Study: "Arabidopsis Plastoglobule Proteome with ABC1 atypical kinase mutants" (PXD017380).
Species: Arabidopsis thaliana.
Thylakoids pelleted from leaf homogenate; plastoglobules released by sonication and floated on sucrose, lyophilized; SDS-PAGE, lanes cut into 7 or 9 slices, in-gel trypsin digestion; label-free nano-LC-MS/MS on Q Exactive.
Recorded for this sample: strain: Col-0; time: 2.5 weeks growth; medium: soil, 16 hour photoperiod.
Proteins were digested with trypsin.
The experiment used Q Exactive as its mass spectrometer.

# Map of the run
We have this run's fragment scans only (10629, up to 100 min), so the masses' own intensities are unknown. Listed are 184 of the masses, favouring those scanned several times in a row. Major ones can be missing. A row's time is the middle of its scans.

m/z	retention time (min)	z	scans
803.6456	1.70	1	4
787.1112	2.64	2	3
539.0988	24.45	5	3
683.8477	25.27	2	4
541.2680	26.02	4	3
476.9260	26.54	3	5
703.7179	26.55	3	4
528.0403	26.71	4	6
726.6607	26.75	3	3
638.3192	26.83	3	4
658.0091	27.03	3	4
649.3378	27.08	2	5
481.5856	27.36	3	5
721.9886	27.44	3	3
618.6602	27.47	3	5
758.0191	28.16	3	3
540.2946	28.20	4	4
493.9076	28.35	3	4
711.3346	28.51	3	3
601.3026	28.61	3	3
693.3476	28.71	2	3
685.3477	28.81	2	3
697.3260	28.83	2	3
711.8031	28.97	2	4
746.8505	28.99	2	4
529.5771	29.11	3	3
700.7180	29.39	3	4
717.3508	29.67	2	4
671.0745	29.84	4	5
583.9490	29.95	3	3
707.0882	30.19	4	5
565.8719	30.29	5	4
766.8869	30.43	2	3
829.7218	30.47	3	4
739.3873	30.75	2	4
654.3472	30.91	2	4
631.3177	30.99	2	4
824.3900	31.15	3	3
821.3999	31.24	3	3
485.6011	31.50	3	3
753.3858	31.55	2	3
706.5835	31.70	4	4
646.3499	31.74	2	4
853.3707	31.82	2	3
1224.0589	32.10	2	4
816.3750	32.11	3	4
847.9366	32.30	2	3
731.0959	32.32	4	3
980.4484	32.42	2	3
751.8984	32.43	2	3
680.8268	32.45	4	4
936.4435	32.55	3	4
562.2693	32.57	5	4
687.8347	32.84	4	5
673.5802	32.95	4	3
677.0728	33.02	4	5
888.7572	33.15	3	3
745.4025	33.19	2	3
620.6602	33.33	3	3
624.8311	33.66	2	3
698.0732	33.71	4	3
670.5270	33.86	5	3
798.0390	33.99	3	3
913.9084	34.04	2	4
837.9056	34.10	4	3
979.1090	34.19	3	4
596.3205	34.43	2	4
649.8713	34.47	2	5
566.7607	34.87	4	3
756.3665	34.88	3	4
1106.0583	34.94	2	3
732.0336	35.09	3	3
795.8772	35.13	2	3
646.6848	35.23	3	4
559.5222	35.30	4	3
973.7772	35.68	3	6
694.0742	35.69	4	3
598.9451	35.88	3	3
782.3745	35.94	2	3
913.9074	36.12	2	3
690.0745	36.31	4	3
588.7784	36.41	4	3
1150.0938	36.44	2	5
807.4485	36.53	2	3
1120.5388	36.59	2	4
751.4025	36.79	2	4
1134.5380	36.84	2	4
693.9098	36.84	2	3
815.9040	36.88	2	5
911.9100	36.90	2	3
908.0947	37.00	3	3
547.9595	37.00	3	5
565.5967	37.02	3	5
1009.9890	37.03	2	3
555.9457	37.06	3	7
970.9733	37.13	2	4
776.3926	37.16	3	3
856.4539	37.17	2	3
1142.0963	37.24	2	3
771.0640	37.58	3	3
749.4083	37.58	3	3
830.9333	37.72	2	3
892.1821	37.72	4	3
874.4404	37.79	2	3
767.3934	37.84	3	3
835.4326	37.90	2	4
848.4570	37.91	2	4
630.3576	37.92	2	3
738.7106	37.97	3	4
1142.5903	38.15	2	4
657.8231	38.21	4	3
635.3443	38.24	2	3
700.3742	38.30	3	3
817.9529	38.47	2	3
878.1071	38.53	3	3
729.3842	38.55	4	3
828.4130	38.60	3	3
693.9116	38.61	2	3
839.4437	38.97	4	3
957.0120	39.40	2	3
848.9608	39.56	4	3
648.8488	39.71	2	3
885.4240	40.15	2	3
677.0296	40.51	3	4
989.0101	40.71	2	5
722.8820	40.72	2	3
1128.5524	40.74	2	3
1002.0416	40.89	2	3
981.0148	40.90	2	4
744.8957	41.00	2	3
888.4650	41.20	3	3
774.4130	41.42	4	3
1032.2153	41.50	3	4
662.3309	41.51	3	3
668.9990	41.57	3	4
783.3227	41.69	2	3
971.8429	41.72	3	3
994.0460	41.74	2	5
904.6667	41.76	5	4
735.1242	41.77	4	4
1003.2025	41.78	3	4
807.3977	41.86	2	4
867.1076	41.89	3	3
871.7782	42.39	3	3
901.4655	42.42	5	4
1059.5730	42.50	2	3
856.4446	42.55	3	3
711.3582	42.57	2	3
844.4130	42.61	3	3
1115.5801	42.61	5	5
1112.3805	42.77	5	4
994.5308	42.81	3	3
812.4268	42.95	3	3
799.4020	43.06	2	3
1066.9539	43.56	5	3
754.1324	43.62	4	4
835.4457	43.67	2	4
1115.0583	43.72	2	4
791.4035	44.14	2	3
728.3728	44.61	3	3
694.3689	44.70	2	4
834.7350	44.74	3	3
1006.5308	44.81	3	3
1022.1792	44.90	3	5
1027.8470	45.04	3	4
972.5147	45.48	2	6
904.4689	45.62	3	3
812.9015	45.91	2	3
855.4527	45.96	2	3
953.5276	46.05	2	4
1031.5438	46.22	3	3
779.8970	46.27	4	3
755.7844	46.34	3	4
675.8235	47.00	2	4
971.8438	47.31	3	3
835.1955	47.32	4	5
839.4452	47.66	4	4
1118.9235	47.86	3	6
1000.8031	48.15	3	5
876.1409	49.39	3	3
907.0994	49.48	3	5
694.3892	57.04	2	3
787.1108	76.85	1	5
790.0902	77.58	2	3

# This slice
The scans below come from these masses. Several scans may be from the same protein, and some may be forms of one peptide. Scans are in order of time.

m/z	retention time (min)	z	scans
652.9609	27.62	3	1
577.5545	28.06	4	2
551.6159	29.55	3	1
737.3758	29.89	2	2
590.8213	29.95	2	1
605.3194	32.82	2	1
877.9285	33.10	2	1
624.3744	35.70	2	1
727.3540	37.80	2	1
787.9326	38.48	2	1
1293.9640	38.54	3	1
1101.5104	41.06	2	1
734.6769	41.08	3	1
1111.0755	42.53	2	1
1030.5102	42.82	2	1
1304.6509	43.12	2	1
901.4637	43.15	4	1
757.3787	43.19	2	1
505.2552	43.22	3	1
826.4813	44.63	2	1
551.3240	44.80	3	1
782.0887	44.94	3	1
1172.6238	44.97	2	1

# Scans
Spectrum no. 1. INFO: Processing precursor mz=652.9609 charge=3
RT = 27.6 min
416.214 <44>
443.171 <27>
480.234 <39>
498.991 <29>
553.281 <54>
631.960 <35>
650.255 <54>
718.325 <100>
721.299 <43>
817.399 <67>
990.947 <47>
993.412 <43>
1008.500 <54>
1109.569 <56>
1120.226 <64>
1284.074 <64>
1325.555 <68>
Best candidate: HDYYAAGSQFVTHTM[+15.9949]GR
Reliability: 90%
Labelled peaks:
- y6, 718.325
- y7, 817.399
- b5, 650.255
- b6, 721.299
- b9, 993.412
- y5-CH4SO, 553.281
- internal HTM[+15.9949]G, 443.171

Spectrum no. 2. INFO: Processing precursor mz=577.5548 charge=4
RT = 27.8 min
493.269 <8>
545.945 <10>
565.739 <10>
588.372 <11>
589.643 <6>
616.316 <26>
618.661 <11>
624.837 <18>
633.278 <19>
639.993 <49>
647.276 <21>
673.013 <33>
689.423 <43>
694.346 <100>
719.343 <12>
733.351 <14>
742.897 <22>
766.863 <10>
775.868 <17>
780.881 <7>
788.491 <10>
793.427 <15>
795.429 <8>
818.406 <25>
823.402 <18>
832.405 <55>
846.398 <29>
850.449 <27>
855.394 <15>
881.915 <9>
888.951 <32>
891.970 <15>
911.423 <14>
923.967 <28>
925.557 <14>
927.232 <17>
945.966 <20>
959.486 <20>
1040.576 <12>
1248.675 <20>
Best candidate: LIYAM[+15.9949]NTHVHADHVTGTGLLK
Reliability: 99%
Labelled peaks:
- y6, 588.372
- y7, 689.423
- y8, 788.491
- y9, 925.557
- y10, 1040.576
- y12, 1248.675
- y12++, 624.837
- y14++, 742.897
- y15++, 793.427
- y16++, 850.449
- y17++, 923.967
- y17+++, 616.316
- y18++, 959.486
- y18+++, 639.993
- y19+++, 694.346
- b7, 823.402
- y17-CH4SO++, 891.970

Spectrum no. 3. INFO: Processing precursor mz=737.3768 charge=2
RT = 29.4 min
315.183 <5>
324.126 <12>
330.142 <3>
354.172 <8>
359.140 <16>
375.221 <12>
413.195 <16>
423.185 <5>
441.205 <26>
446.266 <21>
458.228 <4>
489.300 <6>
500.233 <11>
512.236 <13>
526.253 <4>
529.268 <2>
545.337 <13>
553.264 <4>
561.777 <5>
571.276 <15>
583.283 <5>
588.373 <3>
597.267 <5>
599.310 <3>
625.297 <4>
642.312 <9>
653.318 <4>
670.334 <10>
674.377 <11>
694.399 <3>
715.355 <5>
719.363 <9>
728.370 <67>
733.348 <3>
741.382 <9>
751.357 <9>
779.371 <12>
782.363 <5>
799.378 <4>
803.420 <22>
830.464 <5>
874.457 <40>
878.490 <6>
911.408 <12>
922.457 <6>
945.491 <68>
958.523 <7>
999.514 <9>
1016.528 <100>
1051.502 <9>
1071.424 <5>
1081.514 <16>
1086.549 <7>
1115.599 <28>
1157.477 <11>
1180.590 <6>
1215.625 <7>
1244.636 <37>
Best candidate: QTEVAAAEEVAVEK
Reliability: 99%
Labelled peaks:
- y3, 375.221
- y4, 446.266
- y5, 545.337
- y6, 674.377
- y7, 803.420
- y8, 874.457
- y9, 945.491
- y10, 1016.528
- y11, 1115.599
- y12, 1244.636
- b4, 458.228
- b5, 529.268
- y10-NH3, 999.514
- b4-NH3, 441.205
- b5-NH3, 512.236
- b6-NH3, 583.283
- b7-H2O, 653.318
- b8-H2O, 782.363
- b9-H2O, 911.408
- b11-H2O, 1081.514
- b12-H2O, 1180.590
- precursor-H2O++, 728.370

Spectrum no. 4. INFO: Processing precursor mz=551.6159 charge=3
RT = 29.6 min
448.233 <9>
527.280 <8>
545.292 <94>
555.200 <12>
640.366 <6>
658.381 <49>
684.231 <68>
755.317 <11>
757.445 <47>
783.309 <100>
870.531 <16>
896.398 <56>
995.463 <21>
Best candidate: unidentified

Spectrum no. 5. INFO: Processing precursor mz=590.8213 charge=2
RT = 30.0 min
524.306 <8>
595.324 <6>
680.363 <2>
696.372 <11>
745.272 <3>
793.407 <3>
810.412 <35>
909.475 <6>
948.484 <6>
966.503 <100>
Best candidate: TIGVNTATFTR
Reliability: 99%
Labelled peaks:
- y5, 595.324
- y6, 696.372
- y7, 810.412
- y8, 909.475
- y9, 966.503
- y9-H2O, 948.484

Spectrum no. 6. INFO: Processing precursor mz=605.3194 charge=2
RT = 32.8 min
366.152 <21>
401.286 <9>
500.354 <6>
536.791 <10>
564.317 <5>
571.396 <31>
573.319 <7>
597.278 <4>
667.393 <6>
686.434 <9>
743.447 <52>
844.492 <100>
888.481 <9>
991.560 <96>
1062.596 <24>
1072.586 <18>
Best candidate: M[+15.9949]AFTGDAVLIR
Reliability: 99%
Labelled peaks:
- y3, 401.286
- y4, 500.354
- y5, 571.396
- y7, 743.447
- y8, 844.492
- y9, 991.560
- y10, 1062.596
- b3, 366.152
- precursor-CH4SO++, 573.319

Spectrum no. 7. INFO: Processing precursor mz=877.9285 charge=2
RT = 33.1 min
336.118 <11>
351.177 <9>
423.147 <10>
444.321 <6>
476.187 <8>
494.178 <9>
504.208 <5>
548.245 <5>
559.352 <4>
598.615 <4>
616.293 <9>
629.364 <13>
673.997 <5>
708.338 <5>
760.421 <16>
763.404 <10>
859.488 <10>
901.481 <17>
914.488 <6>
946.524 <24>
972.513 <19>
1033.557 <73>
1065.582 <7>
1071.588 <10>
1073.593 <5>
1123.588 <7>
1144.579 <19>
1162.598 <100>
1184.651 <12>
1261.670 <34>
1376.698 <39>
Best candidate: ASGYDVESSVSNDAILK
Reliability: 99%
Labelled peaks:
- y4, 444.321
- y5, 559.352
- y7, 760.421
- y8, 859.488
- y9, 946.524
- y10, 1033.557
- y11, 1162.598
- y12, 1261.670
- y13, 1376.698
- y11-H2O, 1144.579
- b5-H2O, 476.187
- internal GYD, 336.118
Likely also present: AAAEHIGLPVNNC[+57.0215]VLVAGSQPGVSAAK, charge 3, m/z 877.46; its peaks: y7 629.364, y10 901.481, y11 972.513, y12 1071.588

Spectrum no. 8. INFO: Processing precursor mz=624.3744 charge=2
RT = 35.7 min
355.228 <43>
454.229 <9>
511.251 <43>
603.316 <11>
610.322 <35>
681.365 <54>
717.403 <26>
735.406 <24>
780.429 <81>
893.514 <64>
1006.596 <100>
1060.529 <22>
Best candidate: LQLIVAVGYSGK
Reliability: 99%
Labelled peaks:
- y4, 454.229
- y5, 511.251
- y6, 610.322
- y7, 681.365
- y8, 780.429
- y9, 893.514
- y10, 1006.596
- b3, 355.228

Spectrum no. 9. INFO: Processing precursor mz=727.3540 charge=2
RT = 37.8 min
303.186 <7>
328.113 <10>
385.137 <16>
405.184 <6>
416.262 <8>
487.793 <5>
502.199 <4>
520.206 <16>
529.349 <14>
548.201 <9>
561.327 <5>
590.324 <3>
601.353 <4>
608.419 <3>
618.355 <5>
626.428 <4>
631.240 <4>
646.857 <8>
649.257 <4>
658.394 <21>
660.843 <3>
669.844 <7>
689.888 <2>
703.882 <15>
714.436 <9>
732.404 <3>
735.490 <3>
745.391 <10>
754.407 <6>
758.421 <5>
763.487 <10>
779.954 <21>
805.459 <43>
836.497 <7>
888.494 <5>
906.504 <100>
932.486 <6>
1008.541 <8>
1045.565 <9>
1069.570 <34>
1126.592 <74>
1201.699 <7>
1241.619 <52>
Best candidate: DPDGYTFELIQR
Reliability: 99%
Labelled peaks:
- y3, 416.262
- y4, 529.349
- y5, 658.394
- y6, 805.459
- y7, 906.504
- y8, 1069.570
- y9, 1126.592
- y10, 1241.619
- y11++, 669.844
- b3, 328.113
- b4, 385.137
- b5, 548.201
- b6, 649.257
- y7-H2O, 888.494
- y11-H2O++, 660.843
- b6-H2O, 631.240
- a5, 520.206

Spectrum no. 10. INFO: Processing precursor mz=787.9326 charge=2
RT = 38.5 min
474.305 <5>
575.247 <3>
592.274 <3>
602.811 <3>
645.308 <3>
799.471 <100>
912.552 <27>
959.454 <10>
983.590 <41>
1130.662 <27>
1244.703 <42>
Best candidate: SSGVNFAIPIDTVVR
Reliability: 90%
Labelled peaks:
- y4, 474.305
- y7, 799.471
- y8, 912.552
- y9, 983.590
- y10, 1130.662
- y11, 1244.703
- b6, 592.274
- b6-NH3, 575.247

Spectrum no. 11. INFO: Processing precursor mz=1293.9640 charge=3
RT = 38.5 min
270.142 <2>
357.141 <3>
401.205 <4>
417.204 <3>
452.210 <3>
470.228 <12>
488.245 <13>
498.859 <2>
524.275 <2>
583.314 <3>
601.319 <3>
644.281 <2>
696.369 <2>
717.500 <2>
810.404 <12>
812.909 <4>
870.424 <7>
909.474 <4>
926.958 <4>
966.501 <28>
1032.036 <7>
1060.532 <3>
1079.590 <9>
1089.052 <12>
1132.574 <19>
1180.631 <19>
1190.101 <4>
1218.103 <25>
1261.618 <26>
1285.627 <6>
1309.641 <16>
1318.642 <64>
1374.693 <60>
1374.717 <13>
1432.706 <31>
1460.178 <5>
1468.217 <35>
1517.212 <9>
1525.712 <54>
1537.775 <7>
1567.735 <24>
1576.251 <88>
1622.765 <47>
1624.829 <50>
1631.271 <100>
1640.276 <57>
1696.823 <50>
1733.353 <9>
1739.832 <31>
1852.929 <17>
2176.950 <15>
Compared with scan 5, the neutral mass is about 2699.24 Da heavier. Shared peaks include that scan's y6, y7, y8 and y9.
Best candidate: SISEAIQTDADINSGNSGGPLLDSYGHTIGVNTATFTR
Reliability: 99%
Labelled peaks:
- y4, 524.275
- y6, 696.369
- y7, 810.404
- y8, 909.474
- y9, 966.501
- y10, 1079.590
- y11, 1180.631
- y13, 1374.717
- y14, 1537.775
- y15, 1624.829
- y15++, 812.909
- y16, 1739.832
- y16++, 870.424
- y17, 1852.929
- y17++, 926.958
- y19++, 1032.036
- y20++, 1060.532
- y21++, 1089.052
- y22++, 1132.574
- y24++, 1218.103
- y25++, 1261.618
- y26++, 1318.642
- y28++, 1432.706
- y29++, 1468.217
- y30++, 1525.712
- y31++, 1576.251
- y32++, 1640.276
- y33++, 1696.823
- b4, 417.204
- b5, 488.245
- b6, 601.319
- y26-H2O++, 1309.641
- y30-NH3++, 1517.212
- y31-NH3++, 1567.735
- y32-H2O++, 1631.271
- b3-H2O, 270.142
- b5-H2O, 470.228
- b6-H2O, 583.314
- internal ISEA, 401.205

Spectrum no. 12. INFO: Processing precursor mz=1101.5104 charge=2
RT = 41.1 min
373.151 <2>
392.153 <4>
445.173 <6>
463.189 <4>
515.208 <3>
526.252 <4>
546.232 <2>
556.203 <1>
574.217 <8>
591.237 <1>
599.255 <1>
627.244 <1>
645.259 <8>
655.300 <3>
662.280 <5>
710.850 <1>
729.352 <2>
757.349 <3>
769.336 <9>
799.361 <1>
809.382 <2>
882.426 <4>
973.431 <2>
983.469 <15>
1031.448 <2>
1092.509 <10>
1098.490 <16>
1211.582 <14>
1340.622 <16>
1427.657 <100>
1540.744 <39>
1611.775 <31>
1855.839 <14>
Best candidate: QAFDEAISELDTLNEESYK
Reliability: 99%
Labelled peaks:
- y4, 526.252
- y5, 655.300
- y6, 769.336
- y7, 882.426
- y8, 983.469
- y9, 1098.490
- y10, 1211.582
- y11, 1340.622
- y12, 1427.657
- y13, 1540.744
- y14, 1611.775
- y16, 1855.839
- b5, 591.237
- b6, 662.280
- b4-NH3, 445.173
- b5-NH3, 574.217
- b6-NH3, 645.259
- b7-H2O, 757.349
- b9-H2O, 973.431
- precursor-H2O++, 1092.509

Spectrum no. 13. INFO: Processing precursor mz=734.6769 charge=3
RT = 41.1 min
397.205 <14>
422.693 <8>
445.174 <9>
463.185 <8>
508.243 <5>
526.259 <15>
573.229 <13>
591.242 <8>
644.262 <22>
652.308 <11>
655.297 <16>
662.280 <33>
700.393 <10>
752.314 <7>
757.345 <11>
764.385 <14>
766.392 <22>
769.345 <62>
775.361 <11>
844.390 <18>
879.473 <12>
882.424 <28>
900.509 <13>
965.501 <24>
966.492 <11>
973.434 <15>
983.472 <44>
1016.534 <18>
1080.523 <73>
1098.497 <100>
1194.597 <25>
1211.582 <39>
The same neutral mass as scan 12, at another charge and at about the same time. The peaks in common include scan 12's b5, b6, y5, y6, y7, y8, y9 and y10.
Best candidate: QAFDEAISELDTLNEESYK
Reliability: 99%
Labelled peaks:
- y3, 397.205
- y5, 655.297
- y6, 769.345
- y7, 882.424
- y8, 983.472
- y9, 1098.497
- y10, 1211.582
- b5, 591.242
- b6, 662.280
- b7, 775.361
- y4-H2O, 508.243
- y6-NH3, 752.314
- b4-NH3, 445.174
- b5-H2O, 573.229
- b6-H2O, 644.262
- b7-H2O, 757.345
- b8-H2O, 844.390
- b9-H2O, 973.434
- internal AFDE, 463.185

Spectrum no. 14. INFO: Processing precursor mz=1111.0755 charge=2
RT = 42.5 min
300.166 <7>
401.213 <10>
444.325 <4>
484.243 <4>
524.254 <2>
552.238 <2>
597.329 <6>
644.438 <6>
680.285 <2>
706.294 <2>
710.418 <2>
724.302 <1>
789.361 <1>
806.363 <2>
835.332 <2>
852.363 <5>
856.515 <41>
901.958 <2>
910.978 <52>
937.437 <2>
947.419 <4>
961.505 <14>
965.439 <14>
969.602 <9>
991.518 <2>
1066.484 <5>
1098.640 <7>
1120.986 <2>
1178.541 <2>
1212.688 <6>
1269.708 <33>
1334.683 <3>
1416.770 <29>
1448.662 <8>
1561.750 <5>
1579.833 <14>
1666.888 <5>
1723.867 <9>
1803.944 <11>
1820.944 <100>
Best candidate: DAITPGSYFGNEIPDSIAIIK
Reliability: 99%
Labelled peaks:
- y4, 444.325
- y6, 644.438
- y8, 856.515
- y9, 969.602
- y10, 1098.640
- y11, 1212.688
- y12, 1269.708
- y13, 1416.770
- y14, 1579.833
- y15, 1666.888
- y16, 1723.867
- y17, 1820.944
- y17++, 910.978
- y18++, 961.505
- y17-NH3, 1803.944
- y17-H2O++, 901.958
- internal PDSIA, 484.243
- internal PDSIAI, 597.329

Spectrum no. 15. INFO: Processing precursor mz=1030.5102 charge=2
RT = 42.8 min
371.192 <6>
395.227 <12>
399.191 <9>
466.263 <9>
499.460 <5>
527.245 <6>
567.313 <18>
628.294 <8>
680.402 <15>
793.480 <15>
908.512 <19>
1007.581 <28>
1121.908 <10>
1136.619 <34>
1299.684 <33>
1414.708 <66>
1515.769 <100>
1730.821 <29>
Best candidate: ETVSQTDYEVDLITAFTK
Reliability: 99%
Labelled peaks:
- y3, 395.227
- y4, 466.263
- y5, 567.313
- y6, 680.402
- y7, 793.480
- y8, 908.512
- y9, 1007.581
- y10, 1136.619
- y11, 1299.684
- y12, 1414.708
- y13, 1515.769
- y15, 1730.821
- b4-H2O, 399.191
- b5-H2O, 527.245
- b6-H2O, 628.294

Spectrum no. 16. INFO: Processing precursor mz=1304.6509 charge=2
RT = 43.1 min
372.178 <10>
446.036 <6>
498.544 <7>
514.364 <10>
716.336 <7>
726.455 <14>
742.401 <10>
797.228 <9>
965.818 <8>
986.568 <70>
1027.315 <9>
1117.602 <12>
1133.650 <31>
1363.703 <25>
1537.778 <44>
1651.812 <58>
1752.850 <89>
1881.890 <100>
Best candidate: LIEEELETNC[+71.0371]TEFPYPDLLIR
Reliability: 40%
Labelled peaks:
- y4, 514.364
- y6, 726.455
- y8, 986.568
- y9, 1133.650
- y11, 1363.703
- y12, 1537.778
- y13, 1651.812
- y14, 1752.850
- y15, 1881.890
- internal IEE, 372.178

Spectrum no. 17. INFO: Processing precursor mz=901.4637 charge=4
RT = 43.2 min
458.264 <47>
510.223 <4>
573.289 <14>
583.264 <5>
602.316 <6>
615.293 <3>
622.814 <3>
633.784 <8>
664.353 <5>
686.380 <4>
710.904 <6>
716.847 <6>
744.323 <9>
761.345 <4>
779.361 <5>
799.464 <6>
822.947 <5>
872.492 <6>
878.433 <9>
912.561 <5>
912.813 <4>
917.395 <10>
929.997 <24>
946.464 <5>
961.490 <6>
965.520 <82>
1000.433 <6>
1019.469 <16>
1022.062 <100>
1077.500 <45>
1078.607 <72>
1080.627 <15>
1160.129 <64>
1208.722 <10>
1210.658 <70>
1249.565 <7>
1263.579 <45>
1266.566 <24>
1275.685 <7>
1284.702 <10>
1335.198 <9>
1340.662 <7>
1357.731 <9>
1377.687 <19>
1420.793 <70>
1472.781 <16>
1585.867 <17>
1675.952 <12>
Best candidate: QLFENESSTFTYLLADVSHPDKPALLIDPVDK
Reliability: 99%
Labelled peaks:
- y4, 458.264
- y5, 573.289
- y6, 686.380
- y7, 799.464
- y10, 1080.627
- y11, 1208.722
- y13, 1420.793
- y13++, 710.904
- y15++, 822.947
- y16++, 872.492
- y17++, 929.997
- y18++, 965.520
- y19++, 1022.062
- y20++, 1078.607
- y21++, 1160.129
- y22++, 1210.658
- b6, 761.345
- y23-NH3++, 1275.685
- b6-NH3, 744.323
- b8-H2O, 917.395
- b11-H2O, 1266.566

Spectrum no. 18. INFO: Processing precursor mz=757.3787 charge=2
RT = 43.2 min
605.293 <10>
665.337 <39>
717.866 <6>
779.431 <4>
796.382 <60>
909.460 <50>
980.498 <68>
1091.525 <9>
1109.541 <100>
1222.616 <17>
Best candidate: SGFIEALMSFQQR
Reliability: 99%
Labelled peaks:
- y5, 665.337
- y6, 796.382
- y7, 909.460
- y8, 980.498
- y9, 1109.541
- y10, 1222.616
- b6, 605.293
- y9-H2O, 1091.525

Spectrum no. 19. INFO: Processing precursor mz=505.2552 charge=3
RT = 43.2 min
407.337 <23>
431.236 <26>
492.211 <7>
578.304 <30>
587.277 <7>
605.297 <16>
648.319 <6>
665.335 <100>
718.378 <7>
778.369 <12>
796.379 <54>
The same neutral mass as scan 18, in a different charge state and at about the same time. The peaks in common include scan 18's b6, y5 and y6.
Best candidate: SGFIEALMSFQQR
Reliability: 90%
Labelled peaks:
- y3, 431.236
- y4, 578.304
- y5, 665.335
- y6, 796.379
- b6, 605.297
- b7, 718.378
- y5-NH3, 648.319
- y6-H2O, 778.369
- b6-H2O, 587.277

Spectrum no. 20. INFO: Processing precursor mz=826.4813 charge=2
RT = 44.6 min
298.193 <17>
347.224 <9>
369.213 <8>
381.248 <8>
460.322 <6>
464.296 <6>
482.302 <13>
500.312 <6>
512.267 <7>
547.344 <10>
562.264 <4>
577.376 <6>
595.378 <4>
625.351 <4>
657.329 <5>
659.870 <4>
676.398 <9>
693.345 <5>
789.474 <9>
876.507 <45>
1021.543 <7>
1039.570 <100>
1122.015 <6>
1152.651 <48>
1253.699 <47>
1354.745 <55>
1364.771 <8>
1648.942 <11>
Best candidate: LALTTLYSLESIISK
Reliability: 99%
Labelled peaks:
- y3, 347.224
- y5, 547.344
- y6, 676.398
- y7, 789.474
- y8, 876.507
- y9, 1039.570
- y10, 1152.651
- y11, 1253.699
- y12, 1354.745
- b5, 500.312
- y9-H2O, 1021.543
- b4-H2O, 381.248
- b5-H2O, 482.302
- b6-H2O, 595.378

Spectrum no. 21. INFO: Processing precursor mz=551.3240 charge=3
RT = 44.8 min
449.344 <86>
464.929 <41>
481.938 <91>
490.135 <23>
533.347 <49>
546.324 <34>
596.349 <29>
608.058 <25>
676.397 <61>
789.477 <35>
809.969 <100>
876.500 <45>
Same neutral mass as scan 20, at another charge and at about the same time. Recurring here: scan 20's y6, y7 and y8.
Best candidate: LALTTLYSLESIISK
Reliability: 60%
Labelled peaks:
- y6, 676.397
- y7, 789.477
- y8, 876.500

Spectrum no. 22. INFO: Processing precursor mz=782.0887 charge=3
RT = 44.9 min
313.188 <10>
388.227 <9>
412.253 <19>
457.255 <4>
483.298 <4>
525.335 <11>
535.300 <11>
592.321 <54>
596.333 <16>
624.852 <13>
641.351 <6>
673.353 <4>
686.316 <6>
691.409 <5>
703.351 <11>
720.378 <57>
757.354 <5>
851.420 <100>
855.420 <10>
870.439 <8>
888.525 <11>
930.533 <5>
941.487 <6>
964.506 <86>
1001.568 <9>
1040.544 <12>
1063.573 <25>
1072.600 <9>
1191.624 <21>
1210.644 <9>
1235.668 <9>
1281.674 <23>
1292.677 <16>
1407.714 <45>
Best candidate: GLAVAIAQNVDTGAVLMQGFVNR
Reliability: 99%
Labelled peaks:
- y3, 388.227
- y4, 535.300
- y5, 592.321
- y6, 720.378
- y7, 851.420
- y8, 964.506
- y9, 1063.573
- y11, 1191.624
- y12, 1292.677
- y13, 1407.714
- b5, 412.253
- b6, 525.335
- b13, 1210.644
- b14, 1281.674
- y6-NH3, 703.351
- internal IAQ, 313.188

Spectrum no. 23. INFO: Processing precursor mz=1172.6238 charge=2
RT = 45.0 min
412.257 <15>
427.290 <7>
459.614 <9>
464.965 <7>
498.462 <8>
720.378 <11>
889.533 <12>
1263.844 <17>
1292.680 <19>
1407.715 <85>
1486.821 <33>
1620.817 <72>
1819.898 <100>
Same neutral mass as scan 22, at another charge and at about the same time. The peaks in common include scan 22's b5, y6, y12 and y13.
Best candidate: GLAVAIAQNVDTGAVLMQGFVNR
Reliability: 90%
Labelled peaks:
- y6, 720.378
- y12, 1292.680
- y13, 1407.715
- y15, 1620.817
- y17, 1819.898
- b5, 412.257

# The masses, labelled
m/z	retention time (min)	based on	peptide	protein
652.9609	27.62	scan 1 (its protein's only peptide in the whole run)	HDYYAAGSQFVTHTM[+15.9949]GR	TYRAAT2 (rests on one peptide)
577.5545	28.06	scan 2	LIYAM[+15.9949]NTHVHADHVTGTGLLK	GLY3
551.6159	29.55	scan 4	not assigned	-
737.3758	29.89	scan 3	QTEVAAAEEVAVEK	CCaP2 (or a close relative)
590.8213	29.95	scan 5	TIGVNTATFTR	DEGP5
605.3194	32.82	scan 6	M[+15.9949]AFTGDAVLIR	GLY3
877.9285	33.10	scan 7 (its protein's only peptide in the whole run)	ASGYDVESSVSNDAILK	STR2 (rests on one peptide)
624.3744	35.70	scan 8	LQLIVAVGYSGK	At5g58770
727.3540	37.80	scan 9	DPDGYTFELIQR	GLX1
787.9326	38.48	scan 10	SSGVNFAIPIDTVVR	DEGP5
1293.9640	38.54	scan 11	SISEAIQTDADINSGNSGGPLLDSYGHTIGVNTATFTR	DEGP5
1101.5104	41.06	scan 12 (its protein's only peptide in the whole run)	QAFDEAISELDTLNEESYK	GRF9 (rests on one peptide)
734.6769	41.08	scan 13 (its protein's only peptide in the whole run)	QAFDEAISELDTLNEESYK	GRF9 (rests on one peptide)
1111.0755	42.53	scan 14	DAITPGSYFGNEIPDSIAIIK	GGP1
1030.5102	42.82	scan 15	ETVSQTDYEVDLITAFTK	TL29
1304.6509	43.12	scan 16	LIEEELETNC[+71.0371]TEFPYPDLLIR (only a guess)	At5g58770, if the peptide is right
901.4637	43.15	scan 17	QLFENESSTFTYLLADVSHPDKPALLIDPVDK	GLY3
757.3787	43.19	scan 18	SGFIEALMSFQQR	At5g58770
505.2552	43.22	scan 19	SGFIEALMSFQQR	At5g58770
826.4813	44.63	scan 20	LALTTLYSLESIISK	HISN2
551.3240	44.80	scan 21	LALTTLYSLESIISK (uncertain)	HISN2, if the peptide is right
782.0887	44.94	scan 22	GLAVAIAQNVDTGAVLMQGFVNR	HISN2
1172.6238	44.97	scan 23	GLAVAIAQNVDTGAVLMQGFVNR	HISN2

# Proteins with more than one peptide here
- Scans 2, 6 and 17: 3 peptides of Persulfide dioxygenase ETHE1 homolog, mitochondrial (GLY3, Q9C8L4). These scans cover residues 56-87, 103-123 and 186-196 of its 294 residues.
- Scans 5, 10 and 11: 3 peptides of Protease Do-like 5, chloroplastic (DEGP5, Q9SEL7). These scans cover residues 250-287 and 293-307 of its 323 residues.
- Scans 8, 18 and 19: 2 peptides of Dehydrodolichyl diphosphate synthase 2 (At5g58770, Q56Y11). These scans cover residues 197-208 and 289-301 of its 310 residues. Scan 16 may belong here too.
- Scans 20, 22 and 23: 2 peptides of Histidine biosynthesis bifunctional protein hisIE, chloroplastic (HISN2, O82768). These scans cover residues 65-87 and 171-185 of its 281 residues. Scan 21 may belong here too.